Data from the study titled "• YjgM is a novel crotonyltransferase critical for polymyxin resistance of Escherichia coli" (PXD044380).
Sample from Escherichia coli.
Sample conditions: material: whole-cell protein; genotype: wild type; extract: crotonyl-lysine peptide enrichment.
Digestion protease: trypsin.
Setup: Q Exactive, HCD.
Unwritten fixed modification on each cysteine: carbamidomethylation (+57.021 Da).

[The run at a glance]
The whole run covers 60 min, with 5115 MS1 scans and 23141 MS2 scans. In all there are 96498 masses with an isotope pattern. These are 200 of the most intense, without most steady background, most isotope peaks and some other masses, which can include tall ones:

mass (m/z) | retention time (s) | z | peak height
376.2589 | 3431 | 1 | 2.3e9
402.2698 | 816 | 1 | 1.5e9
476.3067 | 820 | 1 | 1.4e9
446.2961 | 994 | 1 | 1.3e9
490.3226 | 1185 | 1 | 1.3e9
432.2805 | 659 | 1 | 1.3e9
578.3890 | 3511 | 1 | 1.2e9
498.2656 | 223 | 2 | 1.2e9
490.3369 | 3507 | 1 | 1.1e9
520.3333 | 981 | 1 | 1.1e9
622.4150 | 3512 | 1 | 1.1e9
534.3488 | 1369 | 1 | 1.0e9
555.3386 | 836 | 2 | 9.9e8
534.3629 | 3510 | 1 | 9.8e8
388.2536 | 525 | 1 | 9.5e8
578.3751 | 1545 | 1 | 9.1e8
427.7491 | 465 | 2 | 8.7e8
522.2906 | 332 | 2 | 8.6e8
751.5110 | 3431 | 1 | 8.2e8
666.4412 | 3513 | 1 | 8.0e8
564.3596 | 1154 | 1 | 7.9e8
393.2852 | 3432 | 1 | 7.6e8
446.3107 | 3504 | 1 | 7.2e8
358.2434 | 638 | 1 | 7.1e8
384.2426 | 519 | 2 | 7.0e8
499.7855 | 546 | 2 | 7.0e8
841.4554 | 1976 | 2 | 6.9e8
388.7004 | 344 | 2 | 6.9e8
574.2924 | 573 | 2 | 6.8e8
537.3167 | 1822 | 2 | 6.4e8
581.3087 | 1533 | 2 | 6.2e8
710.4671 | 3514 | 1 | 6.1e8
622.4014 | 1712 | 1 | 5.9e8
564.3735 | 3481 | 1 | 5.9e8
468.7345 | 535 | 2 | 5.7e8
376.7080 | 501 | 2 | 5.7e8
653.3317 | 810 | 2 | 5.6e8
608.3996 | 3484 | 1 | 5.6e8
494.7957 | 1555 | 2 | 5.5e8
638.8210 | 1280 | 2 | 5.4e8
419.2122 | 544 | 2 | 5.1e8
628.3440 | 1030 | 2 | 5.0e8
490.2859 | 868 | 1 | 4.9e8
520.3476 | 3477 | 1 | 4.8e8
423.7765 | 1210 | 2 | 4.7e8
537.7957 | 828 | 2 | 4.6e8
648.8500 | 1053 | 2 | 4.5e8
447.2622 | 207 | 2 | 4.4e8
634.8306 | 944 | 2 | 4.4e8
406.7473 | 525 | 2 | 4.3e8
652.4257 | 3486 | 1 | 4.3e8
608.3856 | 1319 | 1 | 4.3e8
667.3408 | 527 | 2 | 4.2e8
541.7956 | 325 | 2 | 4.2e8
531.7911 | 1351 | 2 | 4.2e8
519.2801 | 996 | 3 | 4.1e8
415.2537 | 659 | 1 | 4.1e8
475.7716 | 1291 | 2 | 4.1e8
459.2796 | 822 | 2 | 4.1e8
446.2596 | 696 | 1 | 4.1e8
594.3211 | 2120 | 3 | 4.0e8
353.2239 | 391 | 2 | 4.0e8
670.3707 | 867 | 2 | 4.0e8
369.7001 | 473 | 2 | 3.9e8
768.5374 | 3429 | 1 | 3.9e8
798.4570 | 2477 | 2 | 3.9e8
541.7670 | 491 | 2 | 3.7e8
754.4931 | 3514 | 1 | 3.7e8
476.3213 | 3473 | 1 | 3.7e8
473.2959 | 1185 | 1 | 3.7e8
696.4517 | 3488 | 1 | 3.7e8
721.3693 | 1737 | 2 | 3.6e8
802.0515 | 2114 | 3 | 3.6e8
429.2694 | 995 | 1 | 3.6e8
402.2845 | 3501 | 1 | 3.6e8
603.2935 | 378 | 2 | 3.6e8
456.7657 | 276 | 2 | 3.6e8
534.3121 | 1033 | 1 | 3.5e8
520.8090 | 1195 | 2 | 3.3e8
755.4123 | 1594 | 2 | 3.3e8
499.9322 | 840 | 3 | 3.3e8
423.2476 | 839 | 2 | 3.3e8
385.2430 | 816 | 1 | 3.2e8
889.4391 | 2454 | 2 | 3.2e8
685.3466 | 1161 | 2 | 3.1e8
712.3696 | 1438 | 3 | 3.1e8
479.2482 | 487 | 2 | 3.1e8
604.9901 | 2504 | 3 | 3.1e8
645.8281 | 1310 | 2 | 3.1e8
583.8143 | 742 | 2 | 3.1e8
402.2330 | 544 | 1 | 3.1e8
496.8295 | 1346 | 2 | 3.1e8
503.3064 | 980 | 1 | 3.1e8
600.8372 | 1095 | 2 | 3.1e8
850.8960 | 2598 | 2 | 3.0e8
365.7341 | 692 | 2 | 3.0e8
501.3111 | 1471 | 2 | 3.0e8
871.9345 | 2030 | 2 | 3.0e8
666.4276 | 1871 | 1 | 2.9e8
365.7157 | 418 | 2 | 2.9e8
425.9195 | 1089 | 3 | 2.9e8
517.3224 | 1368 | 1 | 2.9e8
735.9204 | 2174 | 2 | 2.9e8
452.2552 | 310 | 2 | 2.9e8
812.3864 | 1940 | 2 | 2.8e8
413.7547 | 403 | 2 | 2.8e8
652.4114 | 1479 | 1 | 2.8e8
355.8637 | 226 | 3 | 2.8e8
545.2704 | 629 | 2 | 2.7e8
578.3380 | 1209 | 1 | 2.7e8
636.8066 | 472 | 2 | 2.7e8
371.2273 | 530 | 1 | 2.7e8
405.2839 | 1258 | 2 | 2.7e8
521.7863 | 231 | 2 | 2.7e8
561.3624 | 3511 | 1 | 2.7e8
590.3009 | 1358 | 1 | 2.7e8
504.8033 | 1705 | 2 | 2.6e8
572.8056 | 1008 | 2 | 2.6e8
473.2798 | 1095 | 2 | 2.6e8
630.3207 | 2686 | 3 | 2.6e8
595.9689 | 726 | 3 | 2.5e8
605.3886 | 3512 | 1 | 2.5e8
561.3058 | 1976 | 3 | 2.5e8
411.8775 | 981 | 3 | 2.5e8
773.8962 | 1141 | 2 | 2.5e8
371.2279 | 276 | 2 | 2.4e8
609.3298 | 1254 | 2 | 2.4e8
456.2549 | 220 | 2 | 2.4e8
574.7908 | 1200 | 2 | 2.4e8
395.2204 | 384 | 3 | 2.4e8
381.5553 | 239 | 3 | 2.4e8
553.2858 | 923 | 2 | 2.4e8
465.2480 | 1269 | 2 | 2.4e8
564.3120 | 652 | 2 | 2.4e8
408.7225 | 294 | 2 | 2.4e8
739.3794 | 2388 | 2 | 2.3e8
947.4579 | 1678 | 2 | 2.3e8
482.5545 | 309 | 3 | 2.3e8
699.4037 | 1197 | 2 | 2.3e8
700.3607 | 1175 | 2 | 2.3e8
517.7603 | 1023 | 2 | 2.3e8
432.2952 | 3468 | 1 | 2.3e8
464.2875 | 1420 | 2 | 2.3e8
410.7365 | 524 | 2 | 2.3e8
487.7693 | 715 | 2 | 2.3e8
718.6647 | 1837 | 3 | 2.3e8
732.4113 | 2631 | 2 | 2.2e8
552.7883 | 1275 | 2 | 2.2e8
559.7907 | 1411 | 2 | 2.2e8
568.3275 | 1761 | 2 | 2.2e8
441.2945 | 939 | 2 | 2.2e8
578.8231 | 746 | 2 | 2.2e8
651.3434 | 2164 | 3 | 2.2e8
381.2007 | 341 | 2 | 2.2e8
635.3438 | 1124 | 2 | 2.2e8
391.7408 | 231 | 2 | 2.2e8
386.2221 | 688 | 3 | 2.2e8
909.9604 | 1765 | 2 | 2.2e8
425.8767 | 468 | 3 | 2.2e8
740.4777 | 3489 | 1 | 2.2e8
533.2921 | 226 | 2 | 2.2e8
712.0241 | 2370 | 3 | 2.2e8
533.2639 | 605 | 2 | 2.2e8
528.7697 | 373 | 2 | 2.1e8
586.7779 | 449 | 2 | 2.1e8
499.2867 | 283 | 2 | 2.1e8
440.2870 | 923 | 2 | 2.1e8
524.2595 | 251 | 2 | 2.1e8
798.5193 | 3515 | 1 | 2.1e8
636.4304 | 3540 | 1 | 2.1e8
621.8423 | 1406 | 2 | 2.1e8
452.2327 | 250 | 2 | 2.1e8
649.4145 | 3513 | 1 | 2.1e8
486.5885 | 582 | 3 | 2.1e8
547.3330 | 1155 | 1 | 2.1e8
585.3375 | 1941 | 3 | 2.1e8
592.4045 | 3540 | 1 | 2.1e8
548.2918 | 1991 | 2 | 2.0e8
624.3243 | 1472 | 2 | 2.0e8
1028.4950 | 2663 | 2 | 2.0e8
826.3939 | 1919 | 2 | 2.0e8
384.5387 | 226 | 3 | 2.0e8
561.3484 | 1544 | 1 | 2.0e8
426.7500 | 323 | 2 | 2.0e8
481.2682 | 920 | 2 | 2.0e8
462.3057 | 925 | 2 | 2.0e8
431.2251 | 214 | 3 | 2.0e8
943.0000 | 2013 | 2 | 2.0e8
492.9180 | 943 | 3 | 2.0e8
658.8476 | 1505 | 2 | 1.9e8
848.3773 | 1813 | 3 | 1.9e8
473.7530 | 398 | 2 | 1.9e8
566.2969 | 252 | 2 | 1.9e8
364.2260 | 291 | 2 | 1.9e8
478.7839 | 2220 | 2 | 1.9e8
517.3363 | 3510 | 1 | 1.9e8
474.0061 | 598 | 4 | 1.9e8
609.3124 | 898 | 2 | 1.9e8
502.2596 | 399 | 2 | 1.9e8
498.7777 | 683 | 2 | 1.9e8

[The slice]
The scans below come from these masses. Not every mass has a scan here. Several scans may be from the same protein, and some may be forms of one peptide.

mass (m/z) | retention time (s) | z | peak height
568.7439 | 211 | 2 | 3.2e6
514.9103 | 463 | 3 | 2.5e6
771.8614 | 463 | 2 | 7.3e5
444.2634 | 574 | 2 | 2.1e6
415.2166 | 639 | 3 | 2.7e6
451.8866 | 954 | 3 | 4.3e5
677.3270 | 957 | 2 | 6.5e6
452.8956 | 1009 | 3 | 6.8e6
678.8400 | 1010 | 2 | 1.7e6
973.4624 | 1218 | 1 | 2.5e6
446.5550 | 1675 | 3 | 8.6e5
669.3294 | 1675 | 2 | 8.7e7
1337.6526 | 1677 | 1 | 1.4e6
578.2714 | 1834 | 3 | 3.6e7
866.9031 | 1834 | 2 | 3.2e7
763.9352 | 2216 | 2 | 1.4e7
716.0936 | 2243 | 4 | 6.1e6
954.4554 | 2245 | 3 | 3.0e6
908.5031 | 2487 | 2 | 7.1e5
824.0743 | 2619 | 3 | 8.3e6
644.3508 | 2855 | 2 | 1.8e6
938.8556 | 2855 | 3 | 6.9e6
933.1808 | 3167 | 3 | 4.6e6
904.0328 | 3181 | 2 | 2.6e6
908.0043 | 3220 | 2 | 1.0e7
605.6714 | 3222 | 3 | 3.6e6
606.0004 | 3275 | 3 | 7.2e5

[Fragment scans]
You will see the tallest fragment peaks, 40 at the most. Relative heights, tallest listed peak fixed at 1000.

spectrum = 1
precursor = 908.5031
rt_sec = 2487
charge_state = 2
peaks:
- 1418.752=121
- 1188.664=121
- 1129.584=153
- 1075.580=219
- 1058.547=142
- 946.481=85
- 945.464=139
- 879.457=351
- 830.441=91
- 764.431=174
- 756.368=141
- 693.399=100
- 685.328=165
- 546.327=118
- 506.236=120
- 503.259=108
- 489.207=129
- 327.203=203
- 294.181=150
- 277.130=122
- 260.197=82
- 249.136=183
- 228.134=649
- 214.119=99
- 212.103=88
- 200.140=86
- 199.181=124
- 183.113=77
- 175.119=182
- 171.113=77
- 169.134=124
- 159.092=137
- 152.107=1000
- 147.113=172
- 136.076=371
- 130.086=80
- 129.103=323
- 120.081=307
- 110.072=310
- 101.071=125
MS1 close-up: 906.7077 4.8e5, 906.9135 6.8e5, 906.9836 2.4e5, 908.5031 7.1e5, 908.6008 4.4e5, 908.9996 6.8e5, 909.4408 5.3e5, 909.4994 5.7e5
Marked peaks: y1 +K (147.113); y2 +L (260.197); y5 +SQA (546.327); y6 +F (693.399); y7 +A (764.431); y8 +N(deam) (879.457); y9 +K(cr) (1075.580); y10 +L (1188.664); y12 +TE (1418.752); b2 +IN (228.134); b3 +V (327.203); y1-H2O (129.103); y1-NH3 (130.086); y9-NH3 (1058.547); a2 (200.140); Imm-Q (101.071); Imm-F (120.081)
Suggested sequence: INVATELK(cr)N(deam)AFSQALK 0.40
Source protein: D-tagatose-1,6-bisphosphate aldolase subunit GatY (gatY, P0C8J6), if the peptide is right

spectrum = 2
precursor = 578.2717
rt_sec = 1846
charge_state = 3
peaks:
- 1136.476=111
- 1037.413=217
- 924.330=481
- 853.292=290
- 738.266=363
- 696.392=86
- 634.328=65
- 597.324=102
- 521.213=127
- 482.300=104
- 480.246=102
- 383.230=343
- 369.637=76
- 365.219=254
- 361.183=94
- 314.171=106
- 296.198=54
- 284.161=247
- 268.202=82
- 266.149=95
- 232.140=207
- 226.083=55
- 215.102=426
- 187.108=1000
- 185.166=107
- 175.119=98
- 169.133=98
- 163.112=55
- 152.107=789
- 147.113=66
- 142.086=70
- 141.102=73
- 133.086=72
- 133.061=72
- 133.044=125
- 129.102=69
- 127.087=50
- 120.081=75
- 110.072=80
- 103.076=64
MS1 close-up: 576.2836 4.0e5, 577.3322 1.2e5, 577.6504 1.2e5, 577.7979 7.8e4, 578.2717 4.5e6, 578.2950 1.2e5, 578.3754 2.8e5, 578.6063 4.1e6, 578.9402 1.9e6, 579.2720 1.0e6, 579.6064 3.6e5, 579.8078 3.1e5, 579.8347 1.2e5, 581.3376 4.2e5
Marked peaks: y1 +R (175.119); y2 +G (232.140); y3 +E (361.183); y4 +C (521.213); y6 +CG (738.266); y6 2+ (369.637); y7 +D (853.292); y8 +A (924.330); y9 +I (1037.413); y10 +V (1136.476); b2 +DV (215.102); b3 +V (314.171); b5 +SK(cr) (597.324); b6 +V (696.392); a2 (187.108); internal SK(cr)-H2O (266.149); internal K(cr)V-CO (268.202); internal SK(cr) (284.161); internal K(cr)V (296.198); internal VSK(cr)-H2O (365.219); internal VSK(cr) (383.230); internal VVSK(cr) (482.300); Imm-C(cam) (133.044)
Suggested sequence: DVVSK(cr)VIADCGCEGR 0.99
Source protein: D-tagatose-1,6-bisphosphate aldolase subunit GatY (gatY, P0C8J6)

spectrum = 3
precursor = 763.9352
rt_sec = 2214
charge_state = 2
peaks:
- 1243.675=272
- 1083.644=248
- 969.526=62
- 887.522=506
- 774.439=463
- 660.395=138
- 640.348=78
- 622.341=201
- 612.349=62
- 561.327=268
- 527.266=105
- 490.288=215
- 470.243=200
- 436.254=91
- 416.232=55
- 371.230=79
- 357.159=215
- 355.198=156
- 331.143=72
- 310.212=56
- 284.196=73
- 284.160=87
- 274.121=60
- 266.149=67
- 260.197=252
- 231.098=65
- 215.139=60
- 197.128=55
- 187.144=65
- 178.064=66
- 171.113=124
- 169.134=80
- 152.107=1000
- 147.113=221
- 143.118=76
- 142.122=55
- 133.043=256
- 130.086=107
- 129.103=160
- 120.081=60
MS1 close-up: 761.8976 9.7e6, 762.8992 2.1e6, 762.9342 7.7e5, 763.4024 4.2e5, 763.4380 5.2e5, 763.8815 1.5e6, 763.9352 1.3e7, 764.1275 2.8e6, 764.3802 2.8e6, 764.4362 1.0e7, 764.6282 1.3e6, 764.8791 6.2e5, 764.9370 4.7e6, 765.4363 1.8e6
Marked peaks: y1 +K (147.113); y2 +L (260.197); y4 +TE (490.288); y5 +A (561.327); y6 +V (660.395); y7 +N (774.439); y8 +I (887.522); y9 +K(cr) (1083.644); y10 +C (1243.675); y10 2+ (622.341); b2 +LG (171.113); b3 +I (284.196); b5 +CK(cr) (640.348); y1-H2O (129.103); y1-NH3 (130.086); y3-H2O (371.230); a2 (143.118); internal TE (231.098); internal IC (274.121); internal K(cr)I (310.212); internal GIC (331.143); internal CK(cr) (357.159); internal ICK(cr) (470.243); internal GICK(cr) (527.266); Imm-C(cam) (133.043)
Suggested sequence: LGICK(cr)INVATELK 0.99
Source protein: D-tagatose-1,6-bisphosphate aldolase subunit GatY (gatY, P0C8J6)

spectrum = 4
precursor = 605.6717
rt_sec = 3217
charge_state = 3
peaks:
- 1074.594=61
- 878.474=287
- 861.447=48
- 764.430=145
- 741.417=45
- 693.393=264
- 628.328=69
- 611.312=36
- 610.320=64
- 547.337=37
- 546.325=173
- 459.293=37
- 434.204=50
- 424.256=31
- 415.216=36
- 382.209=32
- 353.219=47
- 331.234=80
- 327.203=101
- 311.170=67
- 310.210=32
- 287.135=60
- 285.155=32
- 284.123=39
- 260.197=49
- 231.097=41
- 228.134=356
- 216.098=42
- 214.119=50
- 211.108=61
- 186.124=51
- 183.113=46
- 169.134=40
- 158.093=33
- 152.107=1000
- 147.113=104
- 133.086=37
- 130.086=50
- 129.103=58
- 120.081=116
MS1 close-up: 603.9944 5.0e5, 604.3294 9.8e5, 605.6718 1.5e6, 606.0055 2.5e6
Marked peaks: y1 +K (147.113); y2 +L (260.197); y3 +A (331.234); y4 +Q (459.293); y5 +S (546.325); y6 +F (693.393); y7 +A (764.430); y8 +N (878.474); y9 +K(cr) (1074.594); b2 +IN (228.134); b3 +V (327.203); b6 +ATE (628.328); b7 +L (741.417); y1-H2O (129.103); y1-NH3 (130.086); y8-NH3 (861.447); b2-NH3 (211.108); b6-H2O (610.320); internal NV-CO (186.124); internal NV (214.119); internal SQ (216.098); internal TE (231.097); internal NVA (285.155); internal SQA (287.135); internal LK(cr) (310.210); internal K(cr)N (311.170); internal K(cr)NA (382.209); internal ATEL (415.216); internal LK(cr)N (424.256); internal AFSQ (434.204); Imm-F (120.081)
Suggested sequence: INVATELK(cr)NAFSQALK 0.99
Source protein: D-tagatose-1,6-bisphosphate aldolase subunit GatY (gatY, P0C8J6)

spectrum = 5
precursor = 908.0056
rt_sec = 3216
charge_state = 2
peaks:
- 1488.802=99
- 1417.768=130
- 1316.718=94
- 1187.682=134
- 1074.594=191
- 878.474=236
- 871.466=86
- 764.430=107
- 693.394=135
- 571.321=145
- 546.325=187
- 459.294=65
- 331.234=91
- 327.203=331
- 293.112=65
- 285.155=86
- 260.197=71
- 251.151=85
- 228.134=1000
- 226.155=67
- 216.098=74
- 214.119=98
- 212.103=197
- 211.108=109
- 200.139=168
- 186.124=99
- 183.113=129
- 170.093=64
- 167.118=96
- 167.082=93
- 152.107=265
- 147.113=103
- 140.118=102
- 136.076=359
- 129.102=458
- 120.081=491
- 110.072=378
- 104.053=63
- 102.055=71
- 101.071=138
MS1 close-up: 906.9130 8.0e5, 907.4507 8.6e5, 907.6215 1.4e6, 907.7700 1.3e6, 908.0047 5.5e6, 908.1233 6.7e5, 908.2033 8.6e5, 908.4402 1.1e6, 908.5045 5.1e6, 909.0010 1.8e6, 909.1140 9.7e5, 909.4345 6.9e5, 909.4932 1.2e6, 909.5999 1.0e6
The same neutral mass as scan 4, at another charge and at about the same time. Recurring here: scan 4's y2, y3, y4, y5, y6, y7, y8 and y9.
Marked peaks: y1 +K (147.113); y2 +L (260.197); y3 +A (331.234); y4 +Q (459.294); y5 +S (546.325); y6 +F (693.394); y7 +A (764.430); y8 +N (878.474); y9 +K(cr) (1074.594); y10 +L (1187.682); y11 +E (1316.718); y12 +T (1417.768); y13 +A (1488.802); b2 +IN (228.134); b3 +V (327.203); y1-H2O (129.102); b2-NH3 (211.108); a2 (200.139); internal NV-CO (186.124); internal NV (214.119); internal SQ (216.098); internal NVA (285.155); Imm-Q (101.071); Imm-E (102.055); Imm-F (120.081)
Suggested sequence: INVATELK(cr)NAFSQALK 0.99
Source protein: D-tagatose-1,6-bisphosphate aldolase subunit GatY (gatY, P0C8J6)

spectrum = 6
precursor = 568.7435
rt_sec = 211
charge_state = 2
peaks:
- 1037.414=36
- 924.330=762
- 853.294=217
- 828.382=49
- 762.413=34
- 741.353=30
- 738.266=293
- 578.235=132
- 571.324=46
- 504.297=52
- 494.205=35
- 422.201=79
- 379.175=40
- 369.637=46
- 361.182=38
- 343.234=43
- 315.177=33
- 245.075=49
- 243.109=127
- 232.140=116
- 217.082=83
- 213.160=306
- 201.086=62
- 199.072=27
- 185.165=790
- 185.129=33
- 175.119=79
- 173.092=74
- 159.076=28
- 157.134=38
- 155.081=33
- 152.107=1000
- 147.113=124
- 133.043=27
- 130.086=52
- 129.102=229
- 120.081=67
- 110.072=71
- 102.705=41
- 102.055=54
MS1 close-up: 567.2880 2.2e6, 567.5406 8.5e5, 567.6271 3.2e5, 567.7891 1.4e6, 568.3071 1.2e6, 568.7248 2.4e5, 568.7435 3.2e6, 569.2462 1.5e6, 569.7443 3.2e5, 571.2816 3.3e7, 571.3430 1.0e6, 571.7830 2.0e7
Against scan 2, this peptide measures about 596.32 Da lighter. Shared peaks include scan 2's y1, y2, y3, y6, y6 2+, y7, y8 and y9.
Marked peaks: y1 +R (175.119); y2 +G (232.140); y3 +E (361.182); y5 +GC (578.235); y6 +C (738.266); y6 2+ (369.637); y7 +D (853.294); y8 +A (924.330); y9 +I (1037.414); b2 +VI (213.160); a2 (185.165); internal IA-CO (157.134); internal IA (185.129); Imm-E (102.055); Imm-C(cam) (133.043)
Suggested sequence: VIADCGCEGR 0.99
Source protein: D-tagatose-1,6-bisphosphate aldolase subunit GatY (gatY, P0C8J6)

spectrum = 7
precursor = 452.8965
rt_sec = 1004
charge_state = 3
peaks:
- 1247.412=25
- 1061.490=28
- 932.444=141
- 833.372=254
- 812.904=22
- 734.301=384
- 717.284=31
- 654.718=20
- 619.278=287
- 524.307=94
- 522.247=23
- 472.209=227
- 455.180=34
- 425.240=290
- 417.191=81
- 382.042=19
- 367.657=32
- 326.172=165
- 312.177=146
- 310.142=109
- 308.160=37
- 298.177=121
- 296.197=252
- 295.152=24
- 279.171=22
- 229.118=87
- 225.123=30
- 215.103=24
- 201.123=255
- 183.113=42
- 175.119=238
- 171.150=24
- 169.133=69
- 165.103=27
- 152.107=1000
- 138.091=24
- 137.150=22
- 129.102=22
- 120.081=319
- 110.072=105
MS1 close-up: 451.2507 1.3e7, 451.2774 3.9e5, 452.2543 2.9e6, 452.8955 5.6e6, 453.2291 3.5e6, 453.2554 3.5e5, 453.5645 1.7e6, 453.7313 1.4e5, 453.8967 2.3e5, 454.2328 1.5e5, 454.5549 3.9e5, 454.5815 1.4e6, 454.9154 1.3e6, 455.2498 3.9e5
Marked peaks: y1 +R (175.119); y2 +H (312.177); y3 +C (472.209); y4 +F (619.278); y4 2+ (310.142); y5 +D (734.301); y5 2+ (367.657); y6 +V (833.372); y6 2+ (417.191); y7 +V (932.444); y8 +E (1061.490); b2 +VK(cr) (296.197); b3 +E (425.240); b4 +V (524.307); y2-NH3 (295.152); y3-NH3 (455.180); y5-NH3 (717.284); b2-NH3 (279.171); internal EV-CO (201.123); internal VD (215.103); internal EV (229.118); internal K(cr)E-CO (298.177); internal K(cr)E-H2O (308.160); internal K(cr)E (326.172); Imm-H (110.072); Imm-F (120.081)
Suggested sequence: VK(cr)EVVDFCHR 0.99
Source protein: D-tagatose-1,6-bisphosphate aldolase subunit GatY (gatY, P0C8J6)

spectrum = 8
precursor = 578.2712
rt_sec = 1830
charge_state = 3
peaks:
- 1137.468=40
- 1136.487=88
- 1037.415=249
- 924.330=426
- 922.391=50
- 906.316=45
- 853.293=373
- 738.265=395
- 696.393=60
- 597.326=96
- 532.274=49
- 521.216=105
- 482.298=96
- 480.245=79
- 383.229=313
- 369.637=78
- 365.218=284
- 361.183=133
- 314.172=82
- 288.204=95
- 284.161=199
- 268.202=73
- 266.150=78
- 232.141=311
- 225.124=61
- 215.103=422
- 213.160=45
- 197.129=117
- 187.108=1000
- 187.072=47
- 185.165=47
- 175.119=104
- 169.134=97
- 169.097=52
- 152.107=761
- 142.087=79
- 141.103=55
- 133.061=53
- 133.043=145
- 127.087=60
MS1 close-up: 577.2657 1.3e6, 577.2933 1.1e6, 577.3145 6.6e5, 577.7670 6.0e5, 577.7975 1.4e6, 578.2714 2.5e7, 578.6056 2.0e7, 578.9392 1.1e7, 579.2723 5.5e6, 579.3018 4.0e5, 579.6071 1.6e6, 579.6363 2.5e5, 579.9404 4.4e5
Same precursor as scan 2 and at about the same time. Recurring here: scan 2's y3, y4, y6, y6 2+, y7, y8, y9 and y10.
Marked peaks: y1 +R (175.119); y2 +G (232.141); y3 +E (361.183); y4 +C (521.216); y6 +CG (738.265); y6 2+ (369.637); y7 +D (853.293); y8 +A (924.330); y9 +I (1037.415); y10 +V (1136.487); b2 +DV (215.103); b3 +V (314.172); b5 +SK(cr) (597.326); b6 +V (696.393); y8-H2O (906.316); a2 (187.108); internal VI-CO (185.165); internal AD (187.072); internal VI (213.160); internal SK(cr)-H2O (266.150); internal SK(cr) (284.161); internal VSK(cr)-H2O (365.218); internal VSK(cr) (383.229); internal VVSK(cr) (482.298); Imm-C(cam) (133.043)
Suggested sequence: DVVSK(cr)VIADCGCEGR 0.99
Source protein: D-tagatose-1,6-bisphosphate aldolase subunit GatY (gatY, P0C8J6)

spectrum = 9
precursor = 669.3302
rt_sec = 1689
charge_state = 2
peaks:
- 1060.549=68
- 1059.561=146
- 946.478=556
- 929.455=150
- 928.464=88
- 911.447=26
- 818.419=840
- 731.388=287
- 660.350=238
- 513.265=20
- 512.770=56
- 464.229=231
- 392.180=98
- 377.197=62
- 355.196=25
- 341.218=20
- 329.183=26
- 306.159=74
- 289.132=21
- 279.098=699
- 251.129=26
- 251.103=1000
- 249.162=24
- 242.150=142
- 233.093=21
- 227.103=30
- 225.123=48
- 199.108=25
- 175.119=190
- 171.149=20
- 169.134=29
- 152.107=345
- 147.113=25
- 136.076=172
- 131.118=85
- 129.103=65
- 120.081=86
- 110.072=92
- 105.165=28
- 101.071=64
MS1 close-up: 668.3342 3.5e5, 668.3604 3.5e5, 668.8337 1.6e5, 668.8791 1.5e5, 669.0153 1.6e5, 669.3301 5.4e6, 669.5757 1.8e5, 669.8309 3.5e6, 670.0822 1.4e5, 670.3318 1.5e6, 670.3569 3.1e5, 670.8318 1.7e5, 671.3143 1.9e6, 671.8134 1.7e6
Marked peaks: y1 +R (175.119); y2 +M (306.159); y3 +A (377.197); y4 +S (464.229); y5 +K(cr) (660.350); y6 +A (731.388); y7 +S (818.419); y8 +Q (946.478); y9 +L (1059.561); b2 +DY (279.098); b3 +L (392.180); y2-NH3 (289.132); y8-H2O (928.464); y8-NH3 (929.455); a2 (251.103); internal LQ (242.150); internal LQS (329.183); internal SAK(cr) (355.196); Imm-Q (101.071); Imm-Y (136.076)
Suggested sequence: DYLQSAK(cr)SAMR 0.99
Source protein: D-tagatose-1,6-bisphosphate aldolase subunit GatY (gatY, P0C8J6)

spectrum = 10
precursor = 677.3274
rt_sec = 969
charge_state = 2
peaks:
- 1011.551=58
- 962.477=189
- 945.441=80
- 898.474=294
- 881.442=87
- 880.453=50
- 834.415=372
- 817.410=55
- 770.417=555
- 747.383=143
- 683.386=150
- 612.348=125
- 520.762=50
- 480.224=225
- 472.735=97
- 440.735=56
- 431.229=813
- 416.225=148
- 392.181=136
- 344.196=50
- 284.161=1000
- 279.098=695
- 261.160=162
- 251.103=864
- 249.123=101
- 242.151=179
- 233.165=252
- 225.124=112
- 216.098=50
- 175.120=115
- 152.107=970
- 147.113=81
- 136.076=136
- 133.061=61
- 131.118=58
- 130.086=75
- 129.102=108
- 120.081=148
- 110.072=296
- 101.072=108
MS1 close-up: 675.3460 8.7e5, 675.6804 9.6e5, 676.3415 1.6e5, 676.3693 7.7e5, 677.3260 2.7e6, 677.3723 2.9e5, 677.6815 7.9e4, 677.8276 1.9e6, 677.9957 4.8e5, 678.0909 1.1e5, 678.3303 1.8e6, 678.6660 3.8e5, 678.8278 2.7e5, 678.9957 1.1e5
Compared with scan 9, the neutral mass is about 15.99 Da heavier. Shared peaks include scan 9's b2, b3 and y1. Moved by the same mass: that scan's y4 to 480.224, y6 to 747.383, y7 to 834.415, y8 to 962.477.
Marked peaks: y1 +R (175.120); y4 +SAM(ox) (480.224); y6 +AK(cr) (747.383); y7 +S (834.415); y8 +Q (962.477); b2 +DY (279.098); b3 +L (392.181); y4-CH4SO (416.225); y5-CH4SO (612.348); y6-CH4SO (683.386); y7-CH4SO (770.417); y8-CH4SO (898.474); y8-NH3 (945.441); y8-H2O 2+ (472.735); a2 (251.103); Imm-Q (101.072); Imm-Y (136.076)
Suggested sequence: DYLQSAK(cr)SAM(ox)R 0.99
Source protein: D-tagatose-1,6-bisphosphate aldolase subunit GatY (gatY, P0C8J6)

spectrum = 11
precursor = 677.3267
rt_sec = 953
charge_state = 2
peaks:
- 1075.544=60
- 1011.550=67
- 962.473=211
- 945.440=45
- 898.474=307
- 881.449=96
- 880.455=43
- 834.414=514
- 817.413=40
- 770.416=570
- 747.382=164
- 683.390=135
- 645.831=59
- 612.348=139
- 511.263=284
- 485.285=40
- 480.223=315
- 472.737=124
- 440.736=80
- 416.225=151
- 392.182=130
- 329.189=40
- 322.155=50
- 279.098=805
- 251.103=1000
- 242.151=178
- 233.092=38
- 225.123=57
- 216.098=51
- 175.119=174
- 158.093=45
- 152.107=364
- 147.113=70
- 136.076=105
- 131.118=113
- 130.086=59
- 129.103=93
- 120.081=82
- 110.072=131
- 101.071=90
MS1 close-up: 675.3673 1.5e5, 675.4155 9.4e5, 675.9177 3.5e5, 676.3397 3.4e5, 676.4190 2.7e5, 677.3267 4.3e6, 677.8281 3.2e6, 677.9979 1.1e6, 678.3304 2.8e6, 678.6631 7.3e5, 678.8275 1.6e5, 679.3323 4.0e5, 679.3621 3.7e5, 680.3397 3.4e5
The same precursor as scan 10 and at about the same time. Shared peaks include scan 10's b2, b3, y1, y4, y6, y7 and y8.
Marked peaks: y1 +R (175.119); y2 +M(ox) (322.155); y4 +SA (480.223); y6 +AK(cr) (747.382); y7 +S (834.414); y8 +Q (962.473); b2 +DY (279.098); b3 +L (392.182); y1-NH3 (158.093); y4-CH4SO (416.225); y5-CH4SO (612.348); y7-CH4SO (770.416); y8-CH4SO (898.474); y8-NH3 (945.440); y8-H2O 2+ (472.737); a2 (251.103); internal QS (216.098); internal LQ (242.151); Imm-Q (101.071); Imm-Y (136.076)
Suggested sequence: DYLQSAK(cr)SAM(ox)R 0.99
Source protein: D-tagatose-1,6-bisphosphate aldolase subunit GatY (gatY, P0C8J6)

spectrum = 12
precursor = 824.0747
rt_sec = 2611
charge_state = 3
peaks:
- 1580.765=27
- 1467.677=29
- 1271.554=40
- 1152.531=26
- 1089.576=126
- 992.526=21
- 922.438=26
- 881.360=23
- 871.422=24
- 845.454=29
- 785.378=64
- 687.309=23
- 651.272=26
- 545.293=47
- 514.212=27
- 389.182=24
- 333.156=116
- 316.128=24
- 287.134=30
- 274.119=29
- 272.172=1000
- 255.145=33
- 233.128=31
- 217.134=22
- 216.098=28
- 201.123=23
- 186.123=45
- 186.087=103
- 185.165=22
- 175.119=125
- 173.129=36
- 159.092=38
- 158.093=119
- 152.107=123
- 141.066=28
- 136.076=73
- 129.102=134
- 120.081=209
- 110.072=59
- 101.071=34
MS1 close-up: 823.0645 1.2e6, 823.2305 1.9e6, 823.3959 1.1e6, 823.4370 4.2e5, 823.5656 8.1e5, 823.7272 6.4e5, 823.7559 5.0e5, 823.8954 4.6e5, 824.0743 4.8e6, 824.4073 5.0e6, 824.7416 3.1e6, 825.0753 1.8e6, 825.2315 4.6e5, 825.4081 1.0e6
Marked peaks: y1 +R (175.119); y2 +P (272.172); y7 (785.378); y8 +H (922.438); y10 +TE (1152.531); b2 +NA (186.087); b3 +F (333.156); y2-NH3 (255.145); b3-NH3 (316.128); a2 (158.093); internal SQ (216.098); internal SQA (287.134); internal PEATD (514.212); Imm-Q (101.071); Imm-H (110.072); Imm-F (120.081); Imm-Y (136.076)
Suggested sequence: NAFSQALK(cr)NYLTEHPEATDPR 0.90
Source protein: D-tagatose-1,6-bisphosphate aldolase subunit GatY (gatY, P0C8J6)

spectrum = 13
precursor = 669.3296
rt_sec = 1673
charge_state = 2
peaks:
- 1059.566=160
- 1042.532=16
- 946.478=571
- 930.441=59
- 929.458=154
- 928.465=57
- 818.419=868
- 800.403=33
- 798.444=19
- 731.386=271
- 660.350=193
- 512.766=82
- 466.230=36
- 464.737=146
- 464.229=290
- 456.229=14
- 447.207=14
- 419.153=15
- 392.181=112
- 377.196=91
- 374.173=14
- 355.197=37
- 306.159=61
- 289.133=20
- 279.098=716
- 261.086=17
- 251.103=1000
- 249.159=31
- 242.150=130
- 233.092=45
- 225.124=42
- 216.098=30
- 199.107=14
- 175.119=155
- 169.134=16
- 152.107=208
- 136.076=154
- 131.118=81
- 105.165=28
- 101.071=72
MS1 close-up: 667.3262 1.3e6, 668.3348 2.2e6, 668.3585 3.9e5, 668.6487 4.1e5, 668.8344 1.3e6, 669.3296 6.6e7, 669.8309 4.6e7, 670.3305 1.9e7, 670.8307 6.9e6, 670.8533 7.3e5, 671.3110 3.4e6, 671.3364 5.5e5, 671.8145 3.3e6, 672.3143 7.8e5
Same precursor as scan 9 and at about the same time. Recurring here: that scan's y2, y3, y4, y5, y6, y7, y8 and y9.
Marked peaks: y1 +R (175.119); y2 +M (306.159); y3 +A (377.196); y4 +S (464.229); y5 +K(cr) (660.350); y6 +A (731.386); y7 +S (818.419); y8 +Q (946.478); y9 +L (1059.566); b2 +DY (279.098); b3 +L (392.181); y2-NH3 (289.133); y4-NH3 (447.207); y7-H2O (800.403); y8-H2O (928.465); y8-NH3 (929.458); y8-H2O 2+ (464.737); y9-NH3 (1042.532); b2-H2O (261.086); b3-H2O (374.173); a2 (251.103); internal QS (216.098); internal LQ (242.150); internal SAK(cr) (355.197); Imm-Q (101.071); Imm-Y (136.076)
Suggested sequence: DYLQSAK(cr)SAMR 0.99
Source protein: D-tagatose-1,6-bisphosphate aldolase subunit GatY (gatY, P0C8J6)

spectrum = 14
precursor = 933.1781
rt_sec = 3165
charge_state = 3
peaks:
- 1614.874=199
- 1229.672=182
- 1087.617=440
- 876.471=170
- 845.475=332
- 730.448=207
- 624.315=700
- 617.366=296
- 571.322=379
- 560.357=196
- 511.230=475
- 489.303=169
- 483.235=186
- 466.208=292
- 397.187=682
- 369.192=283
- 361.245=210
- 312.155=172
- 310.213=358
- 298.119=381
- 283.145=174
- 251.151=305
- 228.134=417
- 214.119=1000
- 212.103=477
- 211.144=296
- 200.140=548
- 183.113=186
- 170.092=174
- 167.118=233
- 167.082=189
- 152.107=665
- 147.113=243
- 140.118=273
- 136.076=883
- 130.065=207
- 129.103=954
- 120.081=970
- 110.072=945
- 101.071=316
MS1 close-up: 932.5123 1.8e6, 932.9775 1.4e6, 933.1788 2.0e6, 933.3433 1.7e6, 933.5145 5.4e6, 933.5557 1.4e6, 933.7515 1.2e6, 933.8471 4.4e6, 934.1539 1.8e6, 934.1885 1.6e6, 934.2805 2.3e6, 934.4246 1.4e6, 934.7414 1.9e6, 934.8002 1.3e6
Marked peaks: y1 +K (147.113); y3 +TI (361.245); y4 +Q (489.303); y5 +Q (617.366); y6 +I (730.448); y7 +D (845.475); y10 +STK(cr) (1229.672); y15 (1614.874); y16 2+ +H (876.471); y20 2+ (1087.617); b2 +(pyro)-QW (298.119); b3 +V (397.187); b4 +N (511.230); b5 +L (624.315); y1-H2O (129.103); a3 (369.192); a4 (483.235); internal PLV (310.213); internal PLVLH (560.357); Imm-Q (101.071); Imm-H (110.072)
Suggested sequence: (pyro)-QWVNLPLVLHGASGLSTK(cr)DIQQTIK 0.99
Source protein: D-tagatose-1,6-bisphosphate aldolase subunit GatY (gatY, P0C8J6)

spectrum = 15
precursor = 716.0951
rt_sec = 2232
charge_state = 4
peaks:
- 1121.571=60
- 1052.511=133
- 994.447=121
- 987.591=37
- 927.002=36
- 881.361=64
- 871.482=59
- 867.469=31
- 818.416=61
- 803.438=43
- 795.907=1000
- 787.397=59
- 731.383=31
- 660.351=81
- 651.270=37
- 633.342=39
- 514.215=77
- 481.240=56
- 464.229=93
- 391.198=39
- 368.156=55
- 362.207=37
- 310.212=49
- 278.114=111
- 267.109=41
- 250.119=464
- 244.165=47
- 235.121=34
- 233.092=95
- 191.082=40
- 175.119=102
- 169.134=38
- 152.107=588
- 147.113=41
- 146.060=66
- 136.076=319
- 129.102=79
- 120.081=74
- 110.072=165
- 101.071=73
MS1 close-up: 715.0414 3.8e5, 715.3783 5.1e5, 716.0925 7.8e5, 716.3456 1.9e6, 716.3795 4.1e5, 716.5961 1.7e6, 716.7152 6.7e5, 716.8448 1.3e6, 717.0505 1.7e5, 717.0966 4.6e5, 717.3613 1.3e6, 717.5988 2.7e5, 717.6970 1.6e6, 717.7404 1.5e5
Relative to scan 9, the neutral mass is about 1523.71 Da heavier. Recurring here: scan 9's y1, y4, y5, y6 and y7.
Marked peaks: y1 +R (175.119); y4 +SAM (464.229); y5 +K(cr) (660.351); y6 +A (731.383); y7 +S (818.416); y13 2+ (795.907); y18 2+ (1052.511); b2 +NY (278.114); b3 +L (391.198); y13-NH3 2+ (787.397); a2 (250.119); internal HP (235.121); internal EH (267.109); internal TEH (368.156); internal LTEH (481.240); internal PEATD (514.215); Imm-Q (101.071); Imm-H (110.072); Imm-Y (136.076)
Suggested sequence: NYLTEHPEATDPRDYLQSAK(cr)SAMR 0.90
Source protein: D-tagatose-1,6-bisphosphate aldolase subunit GatY (gatY, P0C8J6)

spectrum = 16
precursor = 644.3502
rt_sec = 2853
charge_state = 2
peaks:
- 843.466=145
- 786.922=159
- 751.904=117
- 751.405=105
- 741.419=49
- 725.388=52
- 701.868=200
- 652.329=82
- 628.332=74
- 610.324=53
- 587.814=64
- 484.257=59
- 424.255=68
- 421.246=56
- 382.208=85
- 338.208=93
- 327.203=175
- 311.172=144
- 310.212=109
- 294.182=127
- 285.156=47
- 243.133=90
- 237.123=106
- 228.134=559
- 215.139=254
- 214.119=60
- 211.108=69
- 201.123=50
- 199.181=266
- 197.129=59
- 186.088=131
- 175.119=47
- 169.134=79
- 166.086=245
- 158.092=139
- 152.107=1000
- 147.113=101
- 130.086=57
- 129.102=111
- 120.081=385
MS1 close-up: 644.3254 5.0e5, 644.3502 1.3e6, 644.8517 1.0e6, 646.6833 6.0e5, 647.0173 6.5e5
Compared with scan 4, the neutral mass is about 527.31 Da lighter. Shared peaks include that scan's b2, b3, b6 and b7. Shifted by that mass: that scan's y6 to 166.086 (y1 here), y7 to 237.123 (y2 here).
Marked peaks: y1 +F (166.086); y2 +A (237.123); y10 2+ (587.814); b2 +IN (228.134); b3 +V (327.203); b6 +ATE (628.332); b7 +L (741.419); b2-NH3 (211.108); b6-H2O (610.324); internal NVA (285.156); internal K(cr)NA (382.208); internal LK(cr)N (424.255); Imm-F (120.081)
Suggested sequence: INVATELK(cr)NAF 0.90
Source protein: D-tagatose-1,6-bisphosphate aldolase subunit GatY (gatY, P0C8J6)

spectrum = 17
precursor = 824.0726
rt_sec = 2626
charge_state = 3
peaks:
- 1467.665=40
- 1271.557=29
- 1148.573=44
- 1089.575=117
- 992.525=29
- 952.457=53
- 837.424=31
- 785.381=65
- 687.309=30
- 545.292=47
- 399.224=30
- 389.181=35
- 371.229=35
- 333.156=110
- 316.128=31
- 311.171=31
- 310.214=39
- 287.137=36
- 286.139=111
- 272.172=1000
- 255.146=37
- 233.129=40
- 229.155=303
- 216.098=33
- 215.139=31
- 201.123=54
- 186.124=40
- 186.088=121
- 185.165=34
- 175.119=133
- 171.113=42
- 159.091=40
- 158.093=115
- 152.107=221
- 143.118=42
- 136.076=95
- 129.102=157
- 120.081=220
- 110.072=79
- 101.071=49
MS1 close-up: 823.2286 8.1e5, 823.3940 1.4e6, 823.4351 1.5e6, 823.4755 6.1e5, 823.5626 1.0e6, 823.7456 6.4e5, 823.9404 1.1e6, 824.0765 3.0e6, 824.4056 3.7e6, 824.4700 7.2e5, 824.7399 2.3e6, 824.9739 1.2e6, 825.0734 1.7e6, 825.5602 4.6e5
Same precursor as scan 12 and at about the same time. Shared peaks include that scan's b2, b3, y1, y2 and y7.
Marked peaks: y1 +R (175.119); y2 +P (272.172); y7 (785.381); b2 +NA (186.088); b3 +F (333.156); y2-NH3 (255.146); b3-NH3 (316.128); a2 (158.093); internal LT (215.139); internal SQ (216.098); internal SQA (287.137); internal LK(cr) (310.214); internal K(cr)N (311.171); Imm-Q (101.071); Imm-H (110.072); Imm-F (120.081); Imm-Y (136.076)
Suggested sequence: NAFSQALK(cr)NYLTEHPEATDPR 0.90
Source protein: D-tagatose-1,6-bisphosphate aldolase subunit GatY (gatY, P0C8J6)

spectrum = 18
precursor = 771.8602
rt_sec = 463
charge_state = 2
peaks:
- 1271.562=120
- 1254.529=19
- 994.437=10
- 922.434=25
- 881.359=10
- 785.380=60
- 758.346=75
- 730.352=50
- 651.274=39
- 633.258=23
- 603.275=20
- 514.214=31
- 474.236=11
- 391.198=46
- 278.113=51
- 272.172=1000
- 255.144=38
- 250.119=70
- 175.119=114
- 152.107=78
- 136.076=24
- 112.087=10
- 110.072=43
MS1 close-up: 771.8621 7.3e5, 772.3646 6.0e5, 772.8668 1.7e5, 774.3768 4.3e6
Compared with scan 17, this peptide measures about 927.49 Da lighter. Shared peaks include that scan's y1, y2 and y7.
Marked peaks: y1 +R (175.119); y2 +P (272.172); y7 (785.380); y8 +H (922.434); b2 +NY (278.113); b3 +L (391.198); b6 +TEH (758.346); b11 (1271.562); y2-NH3 (255.144); b4-H2O (474.236); b5-H2O (603.275); b11-NH3 (1254.529); a2 (250.119); a6 (730.352); internal PEATD (514.214); Imm-H (110.072); Imm-R-NH3 (112.087); Imm-Y (136.076)
Suggested sequence: NYLTEHPEATDPR 0.99
Source protein: D-tagatose-1,6-bisphosphate aldolase subunit GatY (gatY, P0C8J6)

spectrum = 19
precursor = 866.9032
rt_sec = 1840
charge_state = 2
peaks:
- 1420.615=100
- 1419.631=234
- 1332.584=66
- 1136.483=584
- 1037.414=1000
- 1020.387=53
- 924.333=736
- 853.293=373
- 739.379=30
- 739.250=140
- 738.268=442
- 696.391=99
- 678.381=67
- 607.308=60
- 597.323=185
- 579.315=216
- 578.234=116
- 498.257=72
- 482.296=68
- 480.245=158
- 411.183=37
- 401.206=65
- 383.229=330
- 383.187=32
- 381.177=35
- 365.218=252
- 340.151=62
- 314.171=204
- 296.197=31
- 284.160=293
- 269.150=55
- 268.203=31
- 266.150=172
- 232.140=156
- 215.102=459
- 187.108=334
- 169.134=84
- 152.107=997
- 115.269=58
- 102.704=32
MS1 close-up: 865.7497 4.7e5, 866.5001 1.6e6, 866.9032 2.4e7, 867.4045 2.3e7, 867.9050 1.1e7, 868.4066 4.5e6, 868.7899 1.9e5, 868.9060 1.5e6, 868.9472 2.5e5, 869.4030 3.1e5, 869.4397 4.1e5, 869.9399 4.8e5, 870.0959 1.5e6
Same neutral mass as scan 8, in a different charge state and at about the same time. Shared peaks include that scan's b5, b6, y2, y6, y7, y8, y9 and y10.
Marked peaks: y2 +GR (232.140); y5 +GCE (578.234); y6 +C (738.268); y7 +D (853.293); y8 +A (924.333); y9 +I (1037.414); y10 +V (1136.483); y12 +SK(cr) (1419.631); b2 +DV (215.102); b3 +V (314.171); b4 +S (401.206); b5 +K(cr) (597.323); b6 +V (696.391); y9-NH3 (1020.387); b4-H2O (383.187); b5-H2O (579.315); b6-H2O (678.381); a2 (187.108); internal SK(cr)-H2O (266.150); internal K(cr)V-CO (268.203); internal SK(cr) (284.160); internal K(cr)V (296.197); internal VSK(cr)-H2O (365.218); internal VSK(cr) (383.229); internal VVSK(cr) (482.296)
Suggested sequence: DVVSK(cr)VIADCGCEGR 0.99
Source protein: D-tagatose-1,6-bisphosphate aldolase subunit GatY (gatY, P0C8J6)

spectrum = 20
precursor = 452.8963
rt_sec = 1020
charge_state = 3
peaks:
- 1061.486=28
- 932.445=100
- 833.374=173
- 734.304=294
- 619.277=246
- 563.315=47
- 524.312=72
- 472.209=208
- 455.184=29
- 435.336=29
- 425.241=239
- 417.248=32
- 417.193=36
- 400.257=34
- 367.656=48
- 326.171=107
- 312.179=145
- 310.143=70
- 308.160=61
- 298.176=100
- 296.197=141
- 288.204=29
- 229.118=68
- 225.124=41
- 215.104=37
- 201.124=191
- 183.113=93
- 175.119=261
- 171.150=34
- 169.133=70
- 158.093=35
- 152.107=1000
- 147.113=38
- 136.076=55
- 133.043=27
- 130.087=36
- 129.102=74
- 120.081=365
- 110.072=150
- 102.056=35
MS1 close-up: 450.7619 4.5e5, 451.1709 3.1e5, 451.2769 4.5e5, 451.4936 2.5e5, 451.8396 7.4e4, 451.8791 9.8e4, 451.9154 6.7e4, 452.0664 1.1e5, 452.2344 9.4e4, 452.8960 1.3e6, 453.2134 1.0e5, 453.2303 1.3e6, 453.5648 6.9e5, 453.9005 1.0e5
The same precursor as scan 7 and at about the same time. The peaks in common include that scan's y4, y4 2+, y5, y5 2+, y6, y6 2+, y7 and y8.
Marked peaks: y1 +R (175.119); y2 +H (312.179); y3 +C (472.209); y4 +F (619.277); y4 2+ (310.143); y5 +D (734.304); y5 2+ (367.656); y6 +V (833.374); y6 2+ (417.193); y7 +V (932.445); y8 +E (1061.486); b2 +VK(cr) (296.197); b3 +E (425.241); b4 +V (524.312); y1-NH3 (158.093); y3-NH3 (455.184); internal EV-CO (201.124); internal VD (215.104); internal EV (229.118); internal K(cr)E-CO (298.176); internal K(cr)E-H2O (308.160); internal K(cr)E (326.171); Imm-E (102.056); Imm-H (110.072); Imm-F (120.081); Imm-C(cam) (133.043)
Suggested sequence: VK(cr)EVVDFCHR 0.99
Source protein: D-tagatose-1,6-bisphosphate aldolase subunit GatY (gatY, P0C8J6)

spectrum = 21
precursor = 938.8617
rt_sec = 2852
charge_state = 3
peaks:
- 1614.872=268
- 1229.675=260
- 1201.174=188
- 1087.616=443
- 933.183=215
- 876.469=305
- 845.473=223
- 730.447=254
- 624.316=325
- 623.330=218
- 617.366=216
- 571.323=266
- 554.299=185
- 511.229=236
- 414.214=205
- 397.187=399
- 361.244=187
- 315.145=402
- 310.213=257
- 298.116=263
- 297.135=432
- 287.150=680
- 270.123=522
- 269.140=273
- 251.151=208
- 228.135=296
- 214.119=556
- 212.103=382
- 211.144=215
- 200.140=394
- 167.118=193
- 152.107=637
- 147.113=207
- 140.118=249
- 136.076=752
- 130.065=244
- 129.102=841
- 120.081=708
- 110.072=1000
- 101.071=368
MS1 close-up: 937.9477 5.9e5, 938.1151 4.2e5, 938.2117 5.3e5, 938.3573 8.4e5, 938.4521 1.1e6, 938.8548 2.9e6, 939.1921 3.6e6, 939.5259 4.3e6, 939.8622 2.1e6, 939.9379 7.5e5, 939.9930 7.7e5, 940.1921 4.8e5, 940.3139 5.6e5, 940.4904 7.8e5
Relative to scan 14, the neutral mass is about 17.05 Da heavier. Recurring here: that scan's y3, y5, y6, y7, y10, y15, y16 2+ and y20 2+.
Marked peaks: y1 +K (147.113); y3 +TI (361.244); y5 +QQ (617.366); y6 +I (730.447); y7 +D (845.473); y10 +STK(cr) (1229.675); y15 (1614.872); y16 2+ +H (876.469); y20 2+ (1087.616); y22 2+ +NL (1201.174); b2 +QW (315.145); b3 +V (414.214); y1-H2O (129.102); b2-H2O (297.135); b2-NH3 (298.116); b3-NH3 (397.187); b4-NH3 (511.229); b5-H2O (623.330); b5-NH3 (624.316); a1 (101.071); a2 (287.150); precursor-NH3 3+ (933.183); internal NL-CO (200.140); internal LP (211.144); internal VN (214.119); internal NL (228.135); internal LH (251.151); internal PLV (310.213); Imm-H (110.072)
Suggested sequence: QWVNLPLVLHGASGLSTK(cr)DIQQTIK 0.90
Source protein: D-tagatose-1,6-bisphosphate aldolase subunit GatY (gatY, P0C8J6)

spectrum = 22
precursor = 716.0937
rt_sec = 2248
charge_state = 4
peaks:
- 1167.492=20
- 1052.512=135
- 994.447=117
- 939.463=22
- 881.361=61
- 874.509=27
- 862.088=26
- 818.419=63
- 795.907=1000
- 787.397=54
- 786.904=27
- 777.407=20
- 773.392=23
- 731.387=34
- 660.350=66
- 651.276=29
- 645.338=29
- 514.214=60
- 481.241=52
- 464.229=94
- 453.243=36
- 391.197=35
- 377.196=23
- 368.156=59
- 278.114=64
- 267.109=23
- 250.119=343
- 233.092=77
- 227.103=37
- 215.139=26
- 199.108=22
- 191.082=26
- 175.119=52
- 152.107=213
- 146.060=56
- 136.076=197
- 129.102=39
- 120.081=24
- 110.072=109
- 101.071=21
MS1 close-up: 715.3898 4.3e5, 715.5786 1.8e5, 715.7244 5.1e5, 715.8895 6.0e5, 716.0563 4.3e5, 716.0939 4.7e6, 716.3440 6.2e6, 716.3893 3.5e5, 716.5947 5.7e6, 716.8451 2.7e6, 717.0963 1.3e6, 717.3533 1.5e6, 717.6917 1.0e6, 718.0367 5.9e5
The same precursor as scan 15 and at about the same time. Shared peaks include scan 15's b3, y1, y4, y5, y6, y7, y13 2+ and y18 2+.
Marked peaks: y1 +R (175.119); y3 +AM (377.196); y4 +S (464.229); y5 +K(cr) (660.350); y6 +A (731.387); y7 +S (818.419); y13 2+ (795.907); y16 2+ +ATD (939.463); y18 2+ +PE (1052.512); y22 3+ (862.088); b2 +NY (278.114); b3 +L (391.197); y13-H2O 2+ (786.904); y13-NH3 2+ (787.397); a2 (250.119); internal PE-CO (199.108); internal LT (215.139); internal PE (227.103); internal EH (267.109); internal TEH (368.156); internal LTEH (481.241); internal PEATD (514.214); internal PRDYL (645.338); internal PRDYLQ (773.392); Imm-Q (101.071); Imm-H (110.072); Imm-Y (136.076)
Suggested sequence: NYLTEHPEATDPRDYLQSAK(cr)SAMR 0.90
Source protein: D-tagatose-1,6-bisphosphate aldolase subunit GatY (gatY, P0C8J6)

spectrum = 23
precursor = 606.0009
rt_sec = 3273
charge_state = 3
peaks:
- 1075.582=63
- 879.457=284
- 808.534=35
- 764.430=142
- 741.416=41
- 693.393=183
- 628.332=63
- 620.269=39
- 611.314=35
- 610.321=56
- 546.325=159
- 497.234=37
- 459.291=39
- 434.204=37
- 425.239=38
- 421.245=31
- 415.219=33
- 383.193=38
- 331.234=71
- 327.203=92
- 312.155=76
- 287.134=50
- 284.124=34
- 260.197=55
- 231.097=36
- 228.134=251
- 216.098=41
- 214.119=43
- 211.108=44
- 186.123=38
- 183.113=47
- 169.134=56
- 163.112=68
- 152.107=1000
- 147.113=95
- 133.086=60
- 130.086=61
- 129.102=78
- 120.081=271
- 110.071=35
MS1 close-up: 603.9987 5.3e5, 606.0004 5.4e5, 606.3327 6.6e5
Relative to scan 5, this peptide measures about 0.98 Da heavier. Recurring here: scan 5's b3, y1, y2, y3, y4, y5, y6 and y7. Moved by the same mass: scan 5's y8 to 879.457, y9 to 1075.582.
Marked peaks: y1 +K (147.113); y2 +L (260.197); y3 +A (331.234); y4 +Q (459.291); y5 +S (546.325); y6 +F (693.393); y7 +A (764.430); y8 +N(deam) (879.457); y9 +K(cr) (1075.582); b2 +IN (228.134); b3 +V (327.203); b6 +ATE (628.332); b7 +L (741.416); y1-H2O (129.102); y1-NH3 (130.086); b2-NH3 (211.108); b6-H2O (610.321); internal NV-CO (186.123); internal NV (214.119); internal SQ (216.098); internal TE (231.097); internal SQA (287.134); internal K(cr)N(deam) (312.155); internal K(cr)N(deam)A (383.193); internal ATEL (415.219); internal LK(cr)N(deam) (425.239); internal AFSQ (434.204); Imm-F (120.081)
Suggested sequence: INVATELK(cr)N(deam)AFSQALK 0.90
Source protein: D-tagatose-1,6-bisphosphate aldolase subunit GatY (gatY, P0C8J6)

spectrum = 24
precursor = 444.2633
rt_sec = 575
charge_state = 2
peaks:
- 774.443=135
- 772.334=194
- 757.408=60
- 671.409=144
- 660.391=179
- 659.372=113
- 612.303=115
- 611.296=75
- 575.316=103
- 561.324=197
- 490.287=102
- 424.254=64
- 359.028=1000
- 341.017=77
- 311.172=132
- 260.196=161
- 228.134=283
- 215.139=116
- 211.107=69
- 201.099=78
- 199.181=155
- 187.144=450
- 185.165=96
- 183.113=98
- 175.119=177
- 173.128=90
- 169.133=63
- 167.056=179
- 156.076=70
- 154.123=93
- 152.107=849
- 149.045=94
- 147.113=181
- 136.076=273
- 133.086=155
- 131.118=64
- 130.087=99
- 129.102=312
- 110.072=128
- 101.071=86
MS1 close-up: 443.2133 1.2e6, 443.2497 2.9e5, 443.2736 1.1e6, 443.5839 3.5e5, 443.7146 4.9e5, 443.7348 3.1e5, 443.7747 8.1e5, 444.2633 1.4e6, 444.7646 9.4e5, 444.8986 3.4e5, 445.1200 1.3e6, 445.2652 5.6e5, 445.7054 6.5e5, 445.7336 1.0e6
Relative to scan 3, the neutral mass is about 639.34 Da lighter. Recurring here: scan 3's y1, y2, y4, y5 and y6.
Marked peaks: y1 +K (147.113); y2 +L (260.196); y4 +TE (490.287); y5 +A (561.324); y6 +V (660.391); b2 +IN (228.134); y1-H2O (129.102); y1-NH3 (130.087); y7-NH3 (757.408); b2-NH3 (211.107)
Suggested sequence: INVATELK 0.99
Source protein: D-tagatose-1,6-bisphosphate aldolase subunit GatY (gatY, P0C8J6)

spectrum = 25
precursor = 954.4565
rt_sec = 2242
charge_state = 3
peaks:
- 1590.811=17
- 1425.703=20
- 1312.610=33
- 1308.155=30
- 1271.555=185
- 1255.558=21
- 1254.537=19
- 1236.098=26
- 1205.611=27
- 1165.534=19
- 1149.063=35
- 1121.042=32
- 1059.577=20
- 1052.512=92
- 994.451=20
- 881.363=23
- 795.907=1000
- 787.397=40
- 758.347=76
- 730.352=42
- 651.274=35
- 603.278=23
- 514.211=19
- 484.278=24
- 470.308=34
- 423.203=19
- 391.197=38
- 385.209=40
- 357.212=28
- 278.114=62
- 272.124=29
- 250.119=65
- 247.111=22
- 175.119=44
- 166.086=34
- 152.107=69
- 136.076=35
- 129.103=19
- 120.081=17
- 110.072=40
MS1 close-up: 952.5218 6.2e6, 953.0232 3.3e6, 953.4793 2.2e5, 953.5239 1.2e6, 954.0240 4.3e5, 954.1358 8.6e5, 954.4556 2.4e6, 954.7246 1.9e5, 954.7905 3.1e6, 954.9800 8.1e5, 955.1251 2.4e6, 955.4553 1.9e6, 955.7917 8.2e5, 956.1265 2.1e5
Same neutral mass as scan 22, in a different charge state and at about the same time. The peaks in common include that scan's b2, b3, y1, y13 2+ and y18 2+.
Marked peaks: y1 +R (175.119); y13 (1590.811); y13 2+ (795.907); y18 2+ (1052.512); y19 2+ +H (1121.042); b2 +NY (278.114); b3 +L (391.197); b6 +TEH (758.347); b11 (1271.555); y13-NH3 2+ (787.397); b5-H2O (603.278); b11-NH3 (1254.537); a2 (250.119); a6 (730.352); internal PEATD (514.211); Imm-H (110.072); Imm-Y (136.076)
Suggested sequence: NYLTEHPEATDPRDYLQSAK(cr)SAMR 0.90
Source protein: D-tagatose-1,6-bisphosphate aldolase subunit GatY (gatY, P0C8J6)

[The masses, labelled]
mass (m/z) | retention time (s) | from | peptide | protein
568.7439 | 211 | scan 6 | VIADCGCEGR | gatY
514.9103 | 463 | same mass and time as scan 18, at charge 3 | NYLTEHPEATDPR | gatY
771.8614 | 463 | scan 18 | NYLTEHPEATDPR | gatY
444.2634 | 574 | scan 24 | INVATELK | gatY
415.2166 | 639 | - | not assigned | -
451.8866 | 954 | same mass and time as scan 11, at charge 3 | DYLQSAK(cr)SAM(ox)R | gatY
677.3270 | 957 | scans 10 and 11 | DYLQSAK(cr)SAM(ox)R | gatY
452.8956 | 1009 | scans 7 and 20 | VK(cr)EVVDFCHR | gatY
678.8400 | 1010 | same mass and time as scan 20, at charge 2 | VK(cr)EVVDFCHR | gatY
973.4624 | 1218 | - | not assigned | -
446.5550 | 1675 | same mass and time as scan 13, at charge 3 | DYLQSAK(cr)SAMR | gatY
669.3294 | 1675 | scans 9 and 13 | DYLQSAK(cr)SAMR | gatY
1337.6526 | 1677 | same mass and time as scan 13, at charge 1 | DYLQSAK(cr)SAMR | gatY
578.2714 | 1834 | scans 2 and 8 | DVVSK(cr)VIADCGCEGR | gatY
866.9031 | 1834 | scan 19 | DVVSK(cr)VIADCGCEGR | gatY
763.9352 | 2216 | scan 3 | LGICK(cr)INVATELK | gatY
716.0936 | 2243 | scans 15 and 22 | NYLTEHPEATDPRDYLQSAK(cr)SAMR | gatY
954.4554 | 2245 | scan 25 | NYLTEHPEATDPRDYLQSAK(cr)SAMR | gatY
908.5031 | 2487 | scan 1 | INVATELK(cr)N(deam)AFSQALK (only a guess) | gatY, if the peptide is right
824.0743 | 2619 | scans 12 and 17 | NAFSQALK(cr)NYLTEHPEATDPR | gatY
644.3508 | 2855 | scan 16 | INVATELK(cr)NAF | gatY
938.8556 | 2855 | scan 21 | QWVNLPLVLHGASGLSTK(cr)DIQQTIK | gatY
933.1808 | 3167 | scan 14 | (pyro)-QWVNLPLVLHGASGLSTK(cr)DIQQTIK | gatY
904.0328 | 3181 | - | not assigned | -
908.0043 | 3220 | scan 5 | INVATELK(cr)NAFSQALK | gatY
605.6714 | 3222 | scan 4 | INVATELK(cr)NAFSQALK | gatY
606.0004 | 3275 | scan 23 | INVATELK(cr)N(deam)AFSQALK | gatY

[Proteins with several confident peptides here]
- Scans 2, 3, 4, 5, 6, 7, 8, 9, 10, 11, 12, 13, 14, 15, 16, 17, 18, 19, 20, 21, 22, 23, 24 and 25: 12 peptides of D-tagatose-1,6-bisphosphate aldolase subunit GatY (gatY, P0C8J6). These scans cover residues 117-126 and 199-283 of its 284 residues. Scan 1 may belong here too.